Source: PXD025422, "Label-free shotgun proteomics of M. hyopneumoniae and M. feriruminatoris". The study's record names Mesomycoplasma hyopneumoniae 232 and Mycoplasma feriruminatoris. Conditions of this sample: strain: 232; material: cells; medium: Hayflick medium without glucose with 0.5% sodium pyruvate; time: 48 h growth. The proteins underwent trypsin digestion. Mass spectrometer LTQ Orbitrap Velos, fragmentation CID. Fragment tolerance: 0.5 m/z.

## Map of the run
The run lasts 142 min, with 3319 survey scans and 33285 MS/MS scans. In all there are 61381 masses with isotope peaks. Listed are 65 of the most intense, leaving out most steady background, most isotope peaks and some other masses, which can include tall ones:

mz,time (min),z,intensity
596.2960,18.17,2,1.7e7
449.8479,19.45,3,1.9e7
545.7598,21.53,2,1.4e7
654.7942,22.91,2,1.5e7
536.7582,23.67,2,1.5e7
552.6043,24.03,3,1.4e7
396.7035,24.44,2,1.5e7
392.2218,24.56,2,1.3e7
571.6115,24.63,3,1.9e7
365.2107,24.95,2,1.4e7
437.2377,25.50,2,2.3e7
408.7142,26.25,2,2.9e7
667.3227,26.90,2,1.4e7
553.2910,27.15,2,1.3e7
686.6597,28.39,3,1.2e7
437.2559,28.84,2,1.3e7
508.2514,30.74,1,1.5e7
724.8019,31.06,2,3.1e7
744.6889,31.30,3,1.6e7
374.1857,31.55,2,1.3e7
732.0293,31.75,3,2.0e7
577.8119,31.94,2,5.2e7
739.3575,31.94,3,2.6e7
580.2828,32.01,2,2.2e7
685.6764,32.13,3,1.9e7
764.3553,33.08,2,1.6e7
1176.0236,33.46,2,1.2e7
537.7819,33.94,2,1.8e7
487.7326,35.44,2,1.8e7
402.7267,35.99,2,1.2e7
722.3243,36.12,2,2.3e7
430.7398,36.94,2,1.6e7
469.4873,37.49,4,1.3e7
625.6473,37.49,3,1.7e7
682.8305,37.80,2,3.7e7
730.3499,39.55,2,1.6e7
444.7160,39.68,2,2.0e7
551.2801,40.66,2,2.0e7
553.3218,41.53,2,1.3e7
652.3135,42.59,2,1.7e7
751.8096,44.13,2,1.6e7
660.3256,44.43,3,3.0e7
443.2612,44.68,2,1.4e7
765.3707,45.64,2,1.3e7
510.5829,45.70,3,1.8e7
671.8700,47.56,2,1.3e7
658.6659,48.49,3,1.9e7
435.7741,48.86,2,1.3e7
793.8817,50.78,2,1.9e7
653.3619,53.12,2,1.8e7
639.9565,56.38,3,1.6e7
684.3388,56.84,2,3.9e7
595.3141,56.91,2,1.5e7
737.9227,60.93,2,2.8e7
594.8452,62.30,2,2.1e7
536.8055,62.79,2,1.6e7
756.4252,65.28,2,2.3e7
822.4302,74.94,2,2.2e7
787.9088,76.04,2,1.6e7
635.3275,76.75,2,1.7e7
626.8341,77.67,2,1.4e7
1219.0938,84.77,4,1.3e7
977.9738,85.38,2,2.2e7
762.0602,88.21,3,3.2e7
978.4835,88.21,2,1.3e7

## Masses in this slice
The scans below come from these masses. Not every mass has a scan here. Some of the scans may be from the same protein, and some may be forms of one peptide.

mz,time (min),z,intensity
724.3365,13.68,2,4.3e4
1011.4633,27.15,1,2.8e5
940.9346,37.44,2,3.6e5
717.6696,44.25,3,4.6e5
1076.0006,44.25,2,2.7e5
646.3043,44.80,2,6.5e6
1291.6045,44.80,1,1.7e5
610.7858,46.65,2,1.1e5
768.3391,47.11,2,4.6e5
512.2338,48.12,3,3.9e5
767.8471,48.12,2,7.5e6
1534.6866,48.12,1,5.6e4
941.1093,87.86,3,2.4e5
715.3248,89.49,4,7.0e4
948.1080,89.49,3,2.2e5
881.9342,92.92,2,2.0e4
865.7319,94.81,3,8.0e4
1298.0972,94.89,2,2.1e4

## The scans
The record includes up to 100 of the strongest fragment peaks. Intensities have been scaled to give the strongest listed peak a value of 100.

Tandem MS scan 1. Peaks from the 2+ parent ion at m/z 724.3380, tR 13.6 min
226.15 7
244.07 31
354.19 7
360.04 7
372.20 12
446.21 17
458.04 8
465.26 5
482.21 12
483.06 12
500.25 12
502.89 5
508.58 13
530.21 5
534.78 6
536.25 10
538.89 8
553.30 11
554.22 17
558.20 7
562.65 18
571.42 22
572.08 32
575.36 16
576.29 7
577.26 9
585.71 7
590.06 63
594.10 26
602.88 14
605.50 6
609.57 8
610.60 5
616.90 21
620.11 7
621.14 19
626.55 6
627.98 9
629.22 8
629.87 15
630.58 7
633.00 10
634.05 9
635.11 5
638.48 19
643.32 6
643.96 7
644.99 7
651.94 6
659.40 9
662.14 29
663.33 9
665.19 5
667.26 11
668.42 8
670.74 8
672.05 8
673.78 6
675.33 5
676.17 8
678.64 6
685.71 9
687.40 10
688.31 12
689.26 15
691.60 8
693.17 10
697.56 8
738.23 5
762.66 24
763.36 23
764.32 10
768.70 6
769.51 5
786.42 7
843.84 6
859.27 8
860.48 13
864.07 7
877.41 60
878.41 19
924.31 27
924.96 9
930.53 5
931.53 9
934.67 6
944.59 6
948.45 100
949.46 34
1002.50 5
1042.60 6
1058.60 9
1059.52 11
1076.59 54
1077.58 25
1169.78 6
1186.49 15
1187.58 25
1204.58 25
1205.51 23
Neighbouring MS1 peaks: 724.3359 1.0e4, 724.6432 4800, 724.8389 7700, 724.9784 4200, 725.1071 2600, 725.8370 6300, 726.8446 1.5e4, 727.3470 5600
Likeliest peptide: ATAQQANTSESDPK (very strong, 99%)
Source protein: Chaperone protein DnaK (dnaK, Q49539, Mesomycoplasma hyopneumoniae)
Peak identities: y4+ = 446.21; y5+ = 575.36; y6+ = 662.14; y7+ = 763.36; y8+ = 877.41; y9+ = 948.45; y10+ = 1076.59; y10++ = 538.89; y11++ = 602.88; y12++ = 638.48; b4+ = 372.20; b5+ = 500.25; b6+ = 571.42; b8+ = 786.42; b10+ = 1002.50; y5-NH3+ = 558.20; y9-H2O+ = 930.53; y10-NH3+ = 1059.52; b4-H2O+ = 354.19; b5-H2O+ = 482.21; b6-H2O+ = 553.30; b6-NH3+ = 554.22; b7-H2O+ = 667.26; b3+ or y2+ = 244.07; b12-H2O+ or y11-H2O+ = 1186.49; b12-NH3+ or y11-NH3+ = 1187.58; y11+ or b12+ = 1204.58; y5+ isotope = 576.29; y6+ isotope = 663.33; y7+ isotope = 764.32; y8+ isotope = 878.41; y9+ isotope = 949.46; y10+ isotope = 1077.58

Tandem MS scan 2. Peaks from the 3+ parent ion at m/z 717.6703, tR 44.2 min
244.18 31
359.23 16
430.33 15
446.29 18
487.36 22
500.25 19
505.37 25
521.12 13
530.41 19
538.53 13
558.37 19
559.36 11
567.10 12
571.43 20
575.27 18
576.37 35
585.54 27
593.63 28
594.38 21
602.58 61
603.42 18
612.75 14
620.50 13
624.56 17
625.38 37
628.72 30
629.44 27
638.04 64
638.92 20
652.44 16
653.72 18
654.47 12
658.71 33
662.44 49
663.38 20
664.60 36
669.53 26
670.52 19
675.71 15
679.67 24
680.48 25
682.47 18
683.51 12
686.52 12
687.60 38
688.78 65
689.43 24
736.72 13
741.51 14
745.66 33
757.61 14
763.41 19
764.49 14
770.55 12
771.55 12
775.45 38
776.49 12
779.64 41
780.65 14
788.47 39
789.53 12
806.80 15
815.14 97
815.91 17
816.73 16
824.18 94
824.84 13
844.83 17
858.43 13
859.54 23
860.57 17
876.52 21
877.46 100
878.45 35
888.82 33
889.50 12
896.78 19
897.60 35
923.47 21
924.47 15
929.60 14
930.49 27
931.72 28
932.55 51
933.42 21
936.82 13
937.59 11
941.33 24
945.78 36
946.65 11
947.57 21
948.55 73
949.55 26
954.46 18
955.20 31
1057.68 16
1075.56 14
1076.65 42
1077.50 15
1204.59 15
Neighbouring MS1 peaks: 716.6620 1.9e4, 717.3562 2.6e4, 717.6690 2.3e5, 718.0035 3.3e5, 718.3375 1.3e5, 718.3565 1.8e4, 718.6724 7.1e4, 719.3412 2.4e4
Compared with scan 1, this peptide measures about 703.33 Da heavier. Recurring here: that scan's y4+, y5+, y6+, y7+, y8+, y9+ and y10+. Shifted by that mass: scan 1's b4+ to 1075.56 (b11+ here).
Likeliest peptide: AAQSFAQATAQQANTSESDPK (very strong, 99%)
Source protein: Chaperone protein DnaK (dnaK, Q49539, Mesomycoplasma hyopneumoniae)
Peak identities: y2+ = 244.18; y3+ = 359.23; y4+ = 446.29; y5+ = 575.27; y6+ = 662.44; y7+ = 763.41; y8+ = 877.46; y9+ = 948.55; y10+ = 1076.65; y11+ = 1204.59; y13++ = 688.78; y15++ = 788.47; y16++ = 824.18; y17++ = 897.60; b5+ = 505.37; b6+ = 576.37; b8+ = 775.45; b9+ = 876.52; b10+ = 947.57; b11+ = 1075.56; b11++ = 538.53; b12++ = 602.58; b13++ = 638.04; b15++ = 745.66; b19++ = 954.46; b6-H2O+ or y5-NH3+ = 558.37; y9-H2O+ or b10-NH3+ = 930.49; y6+ isotope = 663.38; b8+ isotope = 776.49; y8+ isotope = 878.45; y9+ isotope = 949.55; y10+ isotope = 1077.50

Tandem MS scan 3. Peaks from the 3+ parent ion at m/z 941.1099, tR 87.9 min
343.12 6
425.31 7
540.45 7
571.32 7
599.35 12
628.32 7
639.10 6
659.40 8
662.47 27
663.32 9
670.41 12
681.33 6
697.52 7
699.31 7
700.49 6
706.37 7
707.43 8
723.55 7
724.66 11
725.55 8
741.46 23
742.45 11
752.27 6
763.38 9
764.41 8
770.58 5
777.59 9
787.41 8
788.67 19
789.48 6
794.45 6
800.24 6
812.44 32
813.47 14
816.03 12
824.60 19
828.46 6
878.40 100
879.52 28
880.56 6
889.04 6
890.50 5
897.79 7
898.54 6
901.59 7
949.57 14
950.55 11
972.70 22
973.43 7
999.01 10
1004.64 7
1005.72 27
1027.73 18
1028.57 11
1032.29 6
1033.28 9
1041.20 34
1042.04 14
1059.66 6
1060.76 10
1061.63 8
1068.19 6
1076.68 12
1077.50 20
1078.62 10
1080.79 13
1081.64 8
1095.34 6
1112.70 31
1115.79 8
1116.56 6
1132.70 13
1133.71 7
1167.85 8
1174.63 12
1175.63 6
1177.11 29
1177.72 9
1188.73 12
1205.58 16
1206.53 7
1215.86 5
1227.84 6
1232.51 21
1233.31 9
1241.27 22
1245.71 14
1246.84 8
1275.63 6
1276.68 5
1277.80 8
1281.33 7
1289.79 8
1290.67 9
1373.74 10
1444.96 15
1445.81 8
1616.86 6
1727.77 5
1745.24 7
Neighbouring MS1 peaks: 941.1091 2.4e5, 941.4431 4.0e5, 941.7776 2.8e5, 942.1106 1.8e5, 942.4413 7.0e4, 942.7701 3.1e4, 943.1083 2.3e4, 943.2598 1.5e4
Against scan 2, this peptide measures about 670.32 Da heavier. Shared peaks include that scan's y6+, y7+ and y16++. Shifted by that mass, divided by the ion's charge: scan 2's b13++ to 972.70 (b19++ here), b15++ to 1080.79 (b21++ here), b19++ to 1289.79 (b25++ here).
Likeliest peptide: LDQIEAAAQSFAQATAQQAN[Deamidated]TSESDPK (strong, 90%)
Source protein: Chaperone protein DnaK (dnaK, Q49539, Mesomycoplasma hyopneumoniae)
Peak identities: y6+ = 662.47; y7+ = 763.38; y8+ = 878.40; y9+ = 949.57; y10+ = 1077.50; y11+ = 1205.58; y12++ = 639.10; y16++ = 824.60; y19++ = 1005.72; y20++ = 1041.20; y21++ = 1076.68; b5+ = 599.35; b6+ = 670.41; b7+ = 741.46; b8+ = 812.44; b10+ = 1027.73; b11+ = 1174.63; b12+ = 1245.71; b13+ = 1373.74; b14+ = 1444.96; b16+ = 1616.86; b19++ = 972.70; b21++ = 1080.79; b24++ = 1232.51; b25++ = 1289.79; b8-H2O+ = 794.45; b23++ or y11-NH3+ = 1188.73; y6+ isotope = 663.32; b7+ isotope = 742.45; b8+ isotope = 813.47; y8+ isotope = 879.52; y9+ isotope = 950.55; b10+ isotope = 1028.57; y10+ isotope = 1078.62; b11+ isotope = 1175.63; y11+ isotope = 1206.53; b12+ isotope = 1246.84; b14+ isotope = 1445.81

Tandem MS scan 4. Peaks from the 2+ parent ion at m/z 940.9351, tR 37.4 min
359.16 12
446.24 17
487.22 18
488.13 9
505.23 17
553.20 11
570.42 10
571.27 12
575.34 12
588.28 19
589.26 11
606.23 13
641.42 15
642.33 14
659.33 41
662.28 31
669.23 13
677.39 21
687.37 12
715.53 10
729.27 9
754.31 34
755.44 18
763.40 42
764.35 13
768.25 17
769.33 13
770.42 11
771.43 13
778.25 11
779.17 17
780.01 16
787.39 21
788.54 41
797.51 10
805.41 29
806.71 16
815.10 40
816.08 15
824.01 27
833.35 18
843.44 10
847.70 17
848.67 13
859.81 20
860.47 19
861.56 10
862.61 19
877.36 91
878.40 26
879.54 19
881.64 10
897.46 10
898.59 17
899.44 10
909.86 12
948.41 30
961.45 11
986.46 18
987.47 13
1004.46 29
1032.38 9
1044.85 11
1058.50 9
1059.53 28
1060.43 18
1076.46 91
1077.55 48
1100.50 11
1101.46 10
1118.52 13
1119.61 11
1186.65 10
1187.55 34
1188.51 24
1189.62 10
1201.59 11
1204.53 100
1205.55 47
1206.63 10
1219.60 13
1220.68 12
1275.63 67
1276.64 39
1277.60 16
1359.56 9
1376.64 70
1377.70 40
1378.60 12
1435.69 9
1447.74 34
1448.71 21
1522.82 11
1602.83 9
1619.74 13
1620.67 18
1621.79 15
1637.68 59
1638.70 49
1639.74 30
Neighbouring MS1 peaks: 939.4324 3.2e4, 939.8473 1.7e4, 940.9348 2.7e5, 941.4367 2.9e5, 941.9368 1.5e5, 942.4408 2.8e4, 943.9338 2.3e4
Against scan 2, the neutral mass is about 270.13 Da lighter. Recurring here: that scan's y7+, y8+, y9+, y10+, y11+, y15++, y16++ and y17++. Moved by the same mass: scan 2's b8+ to 505.23 (b5+ here), b9+ to 606.23 (b6+ here), b10+ to 677.39 (b7+ here), b11+ to 805.41 (b8+ here).
Likeliest peptide: SFAQATAQQANTSESDPK (very strong, 99%)
Source protein: Chaperone protein DnaK (dnaK, Q49539, Mesomycoplasma hyopneumoniae)
Peak identities: y3+ = 359.16; y4+ = 446.24; y5+ = 575.34; y6+ = 662.28; y7+ = 763.40; y8+ = 877.36; y9+ = 948.41; y10+ = 1076.46; y11+ = 1204.53; y12+ = 1275.63; y13+ = 1376.64; y14+ = 1447.74; y15++ = 788.54; y16++ = 824.01; y17++ = 897.46; b5+ = 505.23; b6+ = 606.23; b7+ = 677.39; b8+ = 805.41; b10+ = 1004.46; b11+ = 1118.52; b12+ = 1219.60; b14+ = 1435.69; b16+ = 1637.68; y10-H2O+ = 1058.50; y11-NH3+ = 1187.55; y13-NH3+ = 1359.56; b5-H2O+ = 487.22; b6-H2O+ = 588.28; b7-H2O+ = 659.33; b8-H2O+ = 787.39; b10-H2O+ = 986.46; b11-H2O+ = 1100.50; b12-H2O+ = 1201.59; b16-H2O+ = 1619.74; b16-NH3+ = 1620.67; y7+ isotope = 764.35; y8+ isotope = 878.40; y10+ isotope = 1077.55; b11+ isotope = 1119.61; y11-NH3+ isotope = 1188.51; y11+ isotope = 1205.55; b12+ isotope = 1220.68; y12+ isotope = 1276.64; y13+ isotope = 1377.70; y14+ isotope = 1448.71; b16-NH3+ isotope = 1621.79; b16+ isotope = 1638.70

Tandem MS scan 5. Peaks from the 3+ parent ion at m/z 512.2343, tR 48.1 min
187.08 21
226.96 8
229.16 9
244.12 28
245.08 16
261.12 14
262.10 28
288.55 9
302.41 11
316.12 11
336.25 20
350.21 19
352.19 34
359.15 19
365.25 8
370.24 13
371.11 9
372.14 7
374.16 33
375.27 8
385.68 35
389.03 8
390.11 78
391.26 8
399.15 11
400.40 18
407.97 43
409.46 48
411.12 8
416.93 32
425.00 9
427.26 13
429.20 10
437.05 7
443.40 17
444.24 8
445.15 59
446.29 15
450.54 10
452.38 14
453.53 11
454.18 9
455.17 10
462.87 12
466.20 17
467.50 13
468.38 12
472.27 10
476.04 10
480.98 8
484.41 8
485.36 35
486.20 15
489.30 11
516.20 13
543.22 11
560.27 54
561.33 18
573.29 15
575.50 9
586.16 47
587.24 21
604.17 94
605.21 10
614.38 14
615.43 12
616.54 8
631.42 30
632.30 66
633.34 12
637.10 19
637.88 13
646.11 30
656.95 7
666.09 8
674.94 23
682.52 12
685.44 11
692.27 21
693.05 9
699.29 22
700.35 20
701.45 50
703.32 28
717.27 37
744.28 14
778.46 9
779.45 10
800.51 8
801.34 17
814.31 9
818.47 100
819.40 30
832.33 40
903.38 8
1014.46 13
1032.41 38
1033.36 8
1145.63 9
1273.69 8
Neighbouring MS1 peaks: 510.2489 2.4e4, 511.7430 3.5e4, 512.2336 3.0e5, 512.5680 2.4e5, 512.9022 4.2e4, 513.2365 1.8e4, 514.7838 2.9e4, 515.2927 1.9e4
Likeliest peptide: ADDSNTIDAEIKQD (very strong, 98%)
Source protein: Chaperone protein DnaK (dnaK, Q49539, Mesomycoplasma hyopneumoniae)
Peak identities: y2+ = 262.10; y3+ = 390.11; y5+ = 632.30; y6+ = 703.32; y6++ = 352.19; y7+ = 818.47; y7++ = 409.46; y8++ = 466.20; y12++ = 674.94; b2+ = 187.08; b4+ = 389.03; b6+ = 604.17; b7+ = 717.27; b7++ = 359.15; b8+ = 832.33; b8++ = 416.93; b9+ = 903.38; b9++ = 452.38; b11++ = 573.29; b13++ = 701.45; y7-NH3+ = 801.34; b6-H2O+ = 586.16; b7-H2O+ = 699.29; b8-H2O+ = 814.31; b10+ or y9+ = 1032.41; y3+ isotope = 391.26; b6-H2O+ isotope = 587.24; b6+ isotope = 605.21; y5+ isotope = 633.34; y7+ isotope = 819.40

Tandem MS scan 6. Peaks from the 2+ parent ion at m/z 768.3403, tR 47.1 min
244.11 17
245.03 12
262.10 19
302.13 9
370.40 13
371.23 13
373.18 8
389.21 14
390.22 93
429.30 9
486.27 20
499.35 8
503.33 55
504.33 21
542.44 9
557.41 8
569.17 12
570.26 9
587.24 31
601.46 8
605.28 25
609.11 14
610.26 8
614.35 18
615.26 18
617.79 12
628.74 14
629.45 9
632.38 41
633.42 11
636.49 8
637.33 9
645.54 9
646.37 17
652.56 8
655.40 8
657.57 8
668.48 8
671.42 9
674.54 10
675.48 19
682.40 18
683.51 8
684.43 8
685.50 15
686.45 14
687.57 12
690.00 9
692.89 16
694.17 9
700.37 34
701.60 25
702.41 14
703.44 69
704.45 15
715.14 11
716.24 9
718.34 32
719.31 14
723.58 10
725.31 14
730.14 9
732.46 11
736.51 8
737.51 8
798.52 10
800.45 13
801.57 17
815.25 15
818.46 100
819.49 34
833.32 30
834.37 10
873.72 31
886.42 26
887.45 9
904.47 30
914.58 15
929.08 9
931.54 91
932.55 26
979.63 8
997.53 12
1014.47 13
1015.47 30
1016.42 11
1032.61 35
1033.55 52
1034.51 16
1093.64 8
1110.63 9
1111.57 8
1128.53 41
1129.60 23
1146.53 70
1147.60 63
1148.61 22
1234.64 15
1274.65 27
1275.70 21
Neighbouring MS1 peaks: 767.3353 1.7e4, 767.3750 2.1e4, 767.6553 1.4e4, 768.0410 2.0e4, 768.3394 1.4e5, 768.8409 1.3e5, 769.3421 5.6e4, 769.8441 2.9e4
Against scan 5, this peptide measures about 0.98 Da heavier. Recurring here: scan 5's b4+, y2+, y3+, y5+, y6+ and y7+.
Likeliest peptide: ADDSN[Deamidated]TIDAEIKQD (very strong, 99%)
Source protein: Chaperone protein DnaK (dnaK, Q49539, Mesomycoplasma hyopneumoniae)
Peak identities: y2+ = 262.10; y3+ = 390.22; y4+ = 503.33; y5+ = 632.38; y6+ = 703.44; y7+ = 818.46; y8+ = 931.54; y9+ = 1032.61; y10+ = 1147.60; y11+ = 1234.64; y12++ = 675.48; b3+ = 302.13; b4+ = 389.21; b6+ = 605.28; b7+ = 718.34; b8+ = 833.32; b9+ = 904.47; b10+ = 1033.55; b11+ = 1146.53; b12+ = 1274.65; y2-H2O+ = 244.11; y3-NH3+ = 373.18; y5-H2O+ = 614.35; y7-H2O+ = 800.45; b4-H2O+ = 371.23; b6-H2O+ = 587.24; b7-H2O+ = 700.37; b9-H2O+ = 886.42; b10-H2O+ = 1015.47; b11-H2O+ = 1128.53; b5-H2O+ or y4-NH3+ = 486.27; y5+ isotope = 633.42; y6+ isotope = 704.45; b7+ isotope = 719.31; y7+ isotope = 819.49; b8+ isotope = 834.37; b9-H2O+ isotope = 887.45; y8+ isotope = 932.55; b10+ isotope = 1034.51; b11-H2O+ isotope = 1129.60; y10+ isotope = 1148.61; b12+ isotope = 1275.70

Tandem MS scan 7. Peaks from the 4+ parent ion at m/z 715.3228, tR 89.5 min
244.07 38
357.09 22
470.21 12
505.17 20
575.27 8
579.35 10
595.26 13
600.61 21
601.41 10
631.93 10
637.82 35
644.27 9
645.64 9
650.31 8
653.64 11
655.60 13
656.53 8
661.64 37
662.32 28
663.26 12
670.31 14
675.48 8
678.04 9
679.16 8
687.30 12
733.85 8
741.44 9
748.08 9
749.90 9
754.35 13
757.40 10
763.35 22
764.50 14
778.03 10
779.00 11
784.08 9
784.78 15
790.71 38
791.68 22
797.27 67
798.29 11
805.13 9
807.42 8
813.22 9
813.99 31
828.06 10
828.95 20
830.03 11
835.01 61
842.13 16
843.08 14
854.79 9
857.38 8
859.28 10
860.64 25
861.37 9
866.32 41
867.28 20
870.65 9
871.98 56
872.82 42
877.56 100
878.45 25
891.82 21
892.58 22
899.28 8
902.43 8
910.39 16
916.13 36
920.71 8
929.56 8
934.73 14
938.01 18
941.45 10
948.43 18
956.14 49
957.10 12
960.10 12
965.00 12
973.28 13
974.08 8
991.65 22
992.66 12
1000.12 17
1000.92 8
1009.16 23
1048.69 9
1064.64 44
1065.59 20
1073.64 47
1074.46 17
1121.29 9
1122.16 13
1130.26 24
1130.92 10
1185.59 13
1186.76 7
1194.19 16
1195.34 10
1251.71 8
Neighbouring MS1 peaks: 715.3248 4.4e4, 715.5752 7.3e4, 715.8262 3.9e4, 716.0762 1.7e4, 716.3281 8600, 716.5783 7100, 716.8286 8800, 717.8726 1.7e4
Likeliest peptide: no peptide assigned

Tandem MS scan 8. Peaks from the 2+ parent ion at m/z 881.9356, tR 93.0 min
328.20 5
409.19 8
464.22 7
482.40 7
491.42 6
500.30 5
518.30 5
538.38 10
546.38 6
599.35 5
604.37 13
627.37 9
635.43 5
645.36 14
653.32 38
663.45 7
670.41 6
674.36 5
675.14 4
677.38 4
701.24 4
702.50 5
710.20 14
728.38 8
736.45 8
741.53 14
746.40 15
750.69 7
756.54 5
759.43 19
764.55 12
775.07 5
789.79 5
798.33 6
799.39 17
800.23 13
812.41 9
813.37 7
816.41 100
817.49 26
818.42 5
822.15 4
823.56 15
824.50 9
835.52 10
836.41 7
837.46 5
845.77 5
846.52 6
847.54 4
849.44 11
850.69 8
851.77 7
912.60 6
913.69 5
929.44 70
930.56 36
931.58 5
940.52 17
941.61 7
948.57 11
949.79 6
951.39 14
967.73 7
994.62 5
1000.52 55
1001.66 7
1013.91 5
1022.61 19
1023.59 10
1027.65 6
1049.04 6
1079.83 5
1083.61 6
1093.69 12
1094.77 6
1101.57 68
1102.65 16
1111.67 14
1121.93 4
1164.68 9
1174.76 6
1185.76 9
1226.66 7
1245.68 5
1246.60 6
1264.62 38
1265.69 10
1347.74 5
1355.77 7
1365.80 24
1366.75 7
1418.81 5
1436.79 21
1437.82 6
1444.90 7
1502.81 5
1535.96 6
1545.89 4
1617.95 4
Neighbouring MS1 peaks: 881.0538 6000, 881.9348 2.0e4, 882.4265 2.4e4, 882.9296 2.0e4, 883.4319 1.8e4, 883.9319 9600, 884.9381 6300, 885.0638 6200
Against scan 3, the neutral mass is about 1058.45 Da lighter. The peaks in common include scan 3's b5+, b6+, b7+, b8+, b10+, b11+, b12+ and b14+.
Likeliest peptide: LDQIEAAAQSFAQATAQ (strong, 85%) / anything else (very weak, 15%)
Source protein: Chaperone protein DnaK (dnaK, Q49539, Mesomycoplasma hyopneumoniae)
Peak identities: y5+ = 518.30; y7+ = 736.45; y8+ = 823.56; y10+ = 1022.61; y11+ = 1093.69; y12+ = 1164.68; b5+ = 599.35; b6+ = 670.41; b7+ = 741.53; b8+ = 812.41; b9+ = 940.52; b10+ = 1027.65; b11+ = 1174.76; b12+ = 1245.68; b14+ = 1444.90; b15+ = 1545.89; y5-H2O+ = 500.30; b6-NH3+ = 653.32; b13-H2O+ = 1355.77; a9+ = 912.60; y8+ isotope = 824.50; b9+ isotope = 941.61; y10+ isotope = 1023.59; y11+ isotope = 1094.77

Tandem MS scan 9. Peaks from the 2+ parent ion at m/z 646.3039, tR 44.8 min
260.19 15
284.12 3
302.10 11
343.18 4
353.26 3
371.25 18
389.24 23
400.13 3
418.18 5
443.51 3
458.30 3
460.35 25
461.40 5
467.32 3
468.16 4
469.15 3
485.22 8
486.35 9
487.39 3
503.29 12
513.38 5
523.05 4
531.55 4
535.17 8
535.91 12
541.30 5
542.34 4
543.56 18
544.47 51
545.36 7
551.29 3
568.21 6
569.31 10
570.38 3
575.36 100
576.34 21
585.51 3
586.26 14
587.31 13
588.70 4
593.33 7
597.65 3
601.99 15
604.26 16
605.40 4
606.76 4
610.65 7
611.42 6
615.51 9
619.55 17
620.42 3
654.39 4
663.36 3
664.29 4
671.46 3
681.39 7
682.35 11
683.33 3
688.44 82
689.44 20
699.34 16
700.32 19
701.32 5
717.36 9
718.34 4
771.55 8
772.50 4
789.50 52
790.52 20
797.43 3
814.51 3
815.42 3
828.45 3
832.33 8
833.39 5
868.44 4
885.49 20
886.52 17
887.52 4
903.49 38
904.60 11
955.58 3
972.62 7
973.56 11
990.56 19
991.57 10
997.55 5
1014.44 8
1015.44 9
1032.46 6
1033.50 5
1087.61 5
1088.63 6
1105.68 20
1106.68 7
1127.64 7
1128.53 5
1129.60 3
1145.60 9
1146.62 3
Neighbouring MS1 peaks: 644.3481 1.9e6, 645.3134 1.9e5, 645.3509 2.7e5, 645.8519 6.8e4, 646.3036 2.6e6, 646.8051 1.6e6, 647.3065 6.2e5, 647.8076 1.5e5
Relative to scan 5, the neutral mass is about 243.09 Da lighter. The peaks in common include scan 5's b6+, b7+ and b8+. Shifted by that mass: scan 5's y6+ to 460.35 (y4+ here), y7+ to 575.36 (y5+ here).
Likeliest peptide: ADDSNTIDAEIK (very strong, 99%)
Source protein: Chaperone protein DnaK (dnaK, Q49539, Mesomycoplasma hyopneumoniae)
Peak identities: y2+ = 260.19; y4+ = 460.35; y5+ = 575.36; y6+ = 688.44; y7+ = 789.50; y8+ = 903.49; y9+ = 990.56; y10+ = 1105.68; b3+ = 302.10; b5+ = 503.29; b6+ = 604.26; b7+ = 717.36; b8+ = 832.33; b10+ = 1032.46; b11+ = 1145.60; y6-NH3+ = 671.46; y7-H2O+ = 771.55; y9-H2O+ = 972.62; y9-NH3+ = 973.56; y10-H2O+ = 1087.61; y10-NH3+ = 1088.63; y10-H2O++ = 544.47; y11-H2O++ = 601.99; b3-H2O+ = 284.12; b5-H2O+ = 485.22; b6-H2O+ = 586.26; b7-H2O+ = 699.34; b7-NH3+ = 700.32; b10-H2O+ = 1014.44; b10-NH3+ = 1015.44; y3-H2O+ or b4-H2O+ = 371.25; b4+ or y3+ = 389.24; y8-H2O+ or b9-H2O+ = 885.49; y4+ isotope = 461.40; y5+ isotope = 576.34; b6+ isotope = 605.40; y6+ isotope = 689.44; b7-NH3+ isotope = 701.32; b7+ isotope = 718.34; y7+ isotope = 790.52; b8+ isotope = 833.39; y8+ isotope = 904.60; y9+ isotope = 991.57; b10+ isotope = 1033.50; y10+ isotope = 1106.68; b11+ isotope = 1146.62

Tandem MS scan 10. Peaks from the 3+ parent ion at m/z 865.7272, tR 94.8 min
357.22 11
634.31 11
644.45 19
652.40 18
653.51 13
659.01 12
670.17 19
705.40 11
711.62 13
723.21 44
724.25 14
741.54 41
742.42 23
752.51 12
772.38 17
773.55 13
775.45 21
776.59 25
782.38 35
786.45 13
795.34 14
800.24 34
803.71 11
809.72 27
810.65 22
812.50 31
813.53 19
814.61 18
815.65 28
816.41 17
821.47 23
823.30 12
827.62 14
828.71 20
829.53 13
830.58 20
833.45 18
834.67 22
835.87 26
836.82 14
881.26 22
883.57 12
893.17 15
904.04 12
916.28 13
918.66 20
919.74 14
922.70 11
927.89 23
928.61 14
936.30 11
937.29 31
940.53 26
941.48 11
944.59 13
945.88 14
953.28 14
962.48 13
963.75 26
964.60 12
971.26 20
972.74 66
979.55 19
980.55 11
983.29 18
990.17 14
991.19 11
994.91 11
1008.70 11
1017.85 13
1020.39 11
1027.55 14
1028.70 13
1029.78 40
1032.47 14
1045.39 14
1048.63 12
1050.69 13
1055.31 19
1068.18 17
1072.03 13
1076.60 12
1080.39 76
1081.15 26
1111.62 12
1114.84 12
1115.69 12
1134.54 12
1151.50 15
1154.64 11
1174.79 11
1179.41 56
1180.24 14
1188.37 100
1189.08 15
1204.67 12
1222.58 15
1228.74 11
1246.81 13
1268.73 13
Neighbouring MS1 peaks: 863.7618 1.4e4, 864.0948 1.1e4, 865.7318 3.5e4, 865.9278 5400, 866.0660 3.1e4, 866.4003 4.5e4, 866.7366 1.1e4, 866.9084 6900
Compared with scan 8, this peptide measures about 832.30 Da heavier. The peaks in common include that scan's b7+, b8+, b9+ and b10+.
Likeliest peptide: LDQIEAAAQSFAQATAQQANTSESD (very strong, 99%)
Source protein: Chaperone protein DnaK (dnaK, Q49539, Mesomycoplasma hyopneumoniae)
Peak identities: y9+ = 979.55; y10+ = 1050.69; y11+ = 1151.50; y12+ = 1222.58; b3+ = 357.22; b7+ = 741.54; b8+ = 812.50; b9+ = 940.53; b10+ = 1027.55; b18++ = 937.29; b19++ = 972.74; b20++ = 1029.78; b21++ = 1080.39; b23++ = 1188.37; b16-H2O++ = 800.24; b23-H2O++ = 1179.41; y6+ or b6-H2O+ = 652.40; y7+ or b14++ = 723.21; b7+ isotope = 742.42; b8+ isotope = 813.53; b9+ isotope = 941.48; y9+ isotope = 980.55

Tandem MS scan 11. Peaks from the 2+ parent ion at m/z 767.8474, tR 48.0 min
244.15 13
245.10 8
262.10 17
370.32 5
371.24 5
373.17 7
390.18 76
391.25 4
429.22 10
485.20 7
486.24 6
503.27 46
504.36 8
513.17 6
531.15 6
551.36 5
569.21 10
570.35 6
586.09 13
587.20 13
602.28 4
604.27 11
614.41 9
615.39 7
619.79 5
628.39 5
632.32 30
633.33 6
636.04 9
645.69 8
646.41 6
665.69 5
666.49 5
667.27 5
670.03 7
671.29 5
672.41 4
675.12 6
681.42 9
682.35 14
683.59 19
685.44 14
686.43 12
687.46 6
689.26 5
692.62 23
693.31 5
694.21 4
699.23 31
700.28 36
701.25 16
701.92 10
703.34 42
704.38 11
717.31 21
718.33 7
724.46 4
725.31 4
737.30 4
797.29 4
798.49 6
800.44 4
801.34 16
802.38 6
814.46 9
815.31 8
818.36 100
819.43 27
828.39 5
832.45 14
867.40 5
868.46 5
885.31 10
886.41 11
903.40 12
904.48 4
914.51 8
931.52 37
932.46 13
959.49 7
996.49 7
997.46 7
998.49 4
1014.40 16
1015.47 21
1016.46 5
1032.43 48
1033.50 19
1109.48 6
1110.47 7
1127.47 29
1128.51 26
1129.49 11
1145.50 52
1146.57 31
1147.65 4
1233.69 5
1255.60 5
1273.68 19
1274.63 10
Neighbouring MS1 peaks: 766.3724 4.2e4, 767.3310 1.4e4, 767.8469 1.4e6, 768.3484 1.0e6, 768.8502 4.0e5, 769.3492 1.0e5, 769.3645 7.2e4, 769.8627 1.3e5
The same neutral mass as scan 5, in a different charge state and at about the same time. Recurring here: scan 5's b7+, b8+, b9+, y2+, y3+, y5+, y6+ and y7+.
Likeliest peptide: ADDSNTIDAEIKQD (very strong, 99%)
Source protein: Chaperone protein DnaK (dnaK, Q49539, Mesomycoplasma hyopneumoniae)
Peak identities: y2+ = 262.10; y3+ = 390.18; y4+ = 503.27; y5+ = 632.32; y6+ = 703.34; y7+ = 818.36; y8+ = 931.52; y10+ = 1146.57; y11+ = 1233.69; b6+ = 604.27; b7+ = 717.31; b8+ = 832.45; b9+ = 903.40; b11+ = 1145.50; b12+ = 1273.68; y3-NH3+ = 373.17; y5-H2O+ = 614.41; y6-H2O+ = 685.44; y7-H2O+ = 800.44; y7-NH3+ = 801.34; b4-H2O+ = 371.24; b7-H2O+ = 699.23; b7-NH3+ = 700.28; b9-H2O+ = 885.31; b9-NH3+ = 886.41; b10-H2O+ = 1014.40; b11-H2O+ = 1127.47; b12-H2O+ = 1255.60; a7+ = 689.26; y9-NH3+ or b10-NH3+ = 1015.47; y9+ or b10+ = 1032.43; y3+ isotope = 391.25; y4+ isotope = 504.36; y5+ isotope = 633.33; b7-NH3+ isotope = 701.25; y6+ isotope = 704.38; b7+ isotope = 718.33; y7-NH3+ isotope = 802.38; y7+ isotope = 819.43; b9+ isotope = 904.48; y8+ isotope = 932.46; y10+ isotope = 1147.65; b12+ isotope = 1274.63

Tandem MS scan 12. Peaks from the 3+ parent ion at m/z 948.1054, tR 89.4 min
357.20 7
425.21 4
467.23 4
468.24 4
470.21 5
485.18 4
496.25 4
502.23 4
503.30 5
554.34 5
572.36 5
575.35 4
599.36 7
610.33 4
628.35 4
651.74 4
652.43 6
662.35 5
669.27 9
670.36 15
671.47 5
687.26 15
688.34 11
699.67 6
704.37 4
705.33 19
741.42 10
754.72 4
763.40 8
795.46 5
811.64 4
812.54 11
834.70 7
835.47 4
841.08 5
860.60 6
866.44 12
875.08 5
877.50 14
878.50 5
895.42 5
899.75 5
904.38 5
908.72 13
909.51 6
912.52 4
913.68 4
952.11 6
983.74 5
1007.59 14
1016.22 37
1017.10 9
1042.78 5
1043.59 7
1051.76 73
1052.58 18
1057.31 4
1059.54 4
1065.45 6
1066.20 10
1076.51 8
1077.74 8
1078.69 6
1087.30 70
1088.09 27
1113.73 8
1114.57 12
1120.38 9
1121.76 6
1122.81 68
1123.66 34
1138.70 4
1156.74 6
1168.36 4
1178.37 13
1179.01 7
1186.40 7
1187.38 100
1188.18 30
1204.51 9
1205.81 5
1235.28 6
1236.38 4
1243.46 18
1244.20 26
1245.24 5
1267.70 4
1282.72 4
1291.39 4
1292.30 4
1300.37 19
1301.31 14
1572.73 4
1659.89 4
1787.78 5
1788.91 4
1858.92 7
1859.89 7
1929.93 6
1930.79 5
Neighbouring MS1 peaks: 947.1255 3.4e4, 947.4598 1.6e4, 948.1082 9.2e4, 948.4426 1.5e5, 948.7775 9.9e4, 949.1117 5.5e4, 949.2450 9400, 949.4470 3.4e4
Likeliest peptide: not identified

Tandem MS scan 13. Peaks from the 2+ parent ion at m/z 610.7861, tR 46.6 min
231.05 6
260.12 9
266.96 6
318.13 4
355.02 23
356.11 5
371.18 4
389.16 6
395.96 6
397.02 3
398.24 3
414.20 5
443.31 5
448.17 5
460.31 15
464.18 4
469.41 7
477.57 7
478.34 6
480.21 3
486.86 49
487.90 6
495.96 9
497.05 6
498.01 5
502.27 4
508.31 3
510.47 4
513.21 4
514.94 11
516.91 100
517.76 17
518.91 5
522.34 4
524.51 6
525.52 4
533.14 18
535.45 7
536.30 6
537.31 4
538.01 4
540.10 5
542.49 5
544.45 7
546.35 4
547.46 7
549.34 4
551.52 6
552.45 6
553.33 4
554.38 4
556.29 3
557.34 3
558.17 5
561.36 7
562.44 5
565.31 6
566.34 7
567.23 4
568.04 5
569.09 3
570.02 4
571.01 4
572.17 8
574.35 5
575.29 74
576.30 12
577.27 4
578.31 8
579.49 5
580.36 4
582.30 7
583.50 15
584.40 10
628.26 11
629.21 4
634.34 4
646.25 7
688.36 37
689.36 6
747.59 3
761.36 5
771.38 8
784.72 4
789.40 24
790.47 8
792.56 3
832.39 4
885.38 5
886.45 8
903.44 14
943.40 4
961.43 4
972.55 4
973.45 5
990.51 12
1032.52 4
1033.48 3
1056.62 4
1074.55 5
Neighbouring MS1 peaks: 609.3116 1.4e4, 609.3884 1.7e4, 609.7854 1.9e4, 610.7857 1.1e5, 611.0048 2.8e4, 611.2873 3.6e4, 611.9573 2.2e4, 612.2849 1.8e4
Compared with scan 9, the neutral mass is about 71.04 Da lighter. The peaks in common include scan 9's y2+, y4+, y5+, y6+, y7+, y8+ and y9+. Moved by the same mass: that scan's b3+ to 231.05 (b2+ here), b6+ to 533.14 (b5+ here), b7+ to 646.25 (b6+ here), b8+ to 761.36 (b7+ here), b10+ to 961.43 (b9+ here).
Likeliest peptide: DDSNTIDAEIK (very strong, 99%)
Source protein: Chaperone protein DnaK (dnaK, Q49539, Mesomycoplasma hyopneumoniae)
Peak identities: y2+ = 260.12; y3+ = 389.16; y4+ = 460.31; y5+ = 575.29; y6+ = 688.36; y7+ = 789.40; y8+ = 903.44; y9+ = 990.51; y9++ = 495.96; b2+ = 231.05; b3+ = 318.13; b5+ = 533.14; b6+ = 646.25; b7+ = 761.36; b8+ = 832.39; b9+ = 961.43; y3-H2O+ = 371.18; y7-H2O+ = 771.38; y8-NH3+ = 886.45; y9-NH3+ = 973.45; y9-H2O++ = 486.86; b4-H2O+ = 414.20; b6-H2O+ = 628.26; b9-H2O+ = 943.40; y5+ isotope = 576.30; y6+ isotope = 689.36; y7+ isotope = 790.47

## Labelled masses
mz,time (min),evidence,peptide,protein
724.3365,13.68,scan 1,ATAQQANTSESDPK,dnaK
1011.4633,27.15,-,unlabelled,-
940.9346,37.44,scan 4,SFAQATAQQANTSESDPK,dnaK
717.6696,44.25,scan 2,AAQSFAQATAQQANTSESDPK,dnaK
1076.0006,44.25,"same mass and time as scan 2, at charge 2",AAQSFAQATAQQANTSESDPK,dnaK
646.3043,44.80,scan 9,ADDSNTIDAEIK,dnaK
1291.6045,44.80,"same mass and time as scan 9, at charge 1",ADDSNTIDAEIK,dnaK
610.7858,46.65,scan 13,DDSNTIDAEIK,dnaK
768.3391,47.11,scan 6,ADDSN[Deamidated]TIDAEIKQD,dnaK
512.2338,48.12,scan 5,ADDSNTIDAEIKQD,dnaK
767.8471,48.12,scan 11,ADDSNTIDAEIKQD,dnaK
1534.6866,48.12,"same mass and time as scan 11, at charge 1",ADDSNTIDAEIKQD,dnaK
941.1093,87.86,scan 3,LDQIEAAAQSFAQATAQQAN[Deamidated]TSESDPK,dnaK
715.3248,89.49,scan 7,unlabelled,-
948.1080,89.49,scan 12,unlabelled,-
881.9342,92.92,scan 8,LDQIEAAAQSFAQATAQ,dnaK
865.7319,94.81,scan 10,LDQIEAAAQSFAQATAQQANTSESD,dnaK
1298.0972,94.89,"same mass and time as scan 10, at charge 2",LDQIEAAAQSFAQATAQQANTSESD,dnaK

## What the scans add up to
- Scans 1, 2, 3, 4, 5, 6, 8, 9, 10, 11 and 13: 9 peptides of Chaperone protein DnaK (dnaK, Q49539, Mesomycoplasma hyopneumoniae). These scans cover residues 560-600 of its 600 residues.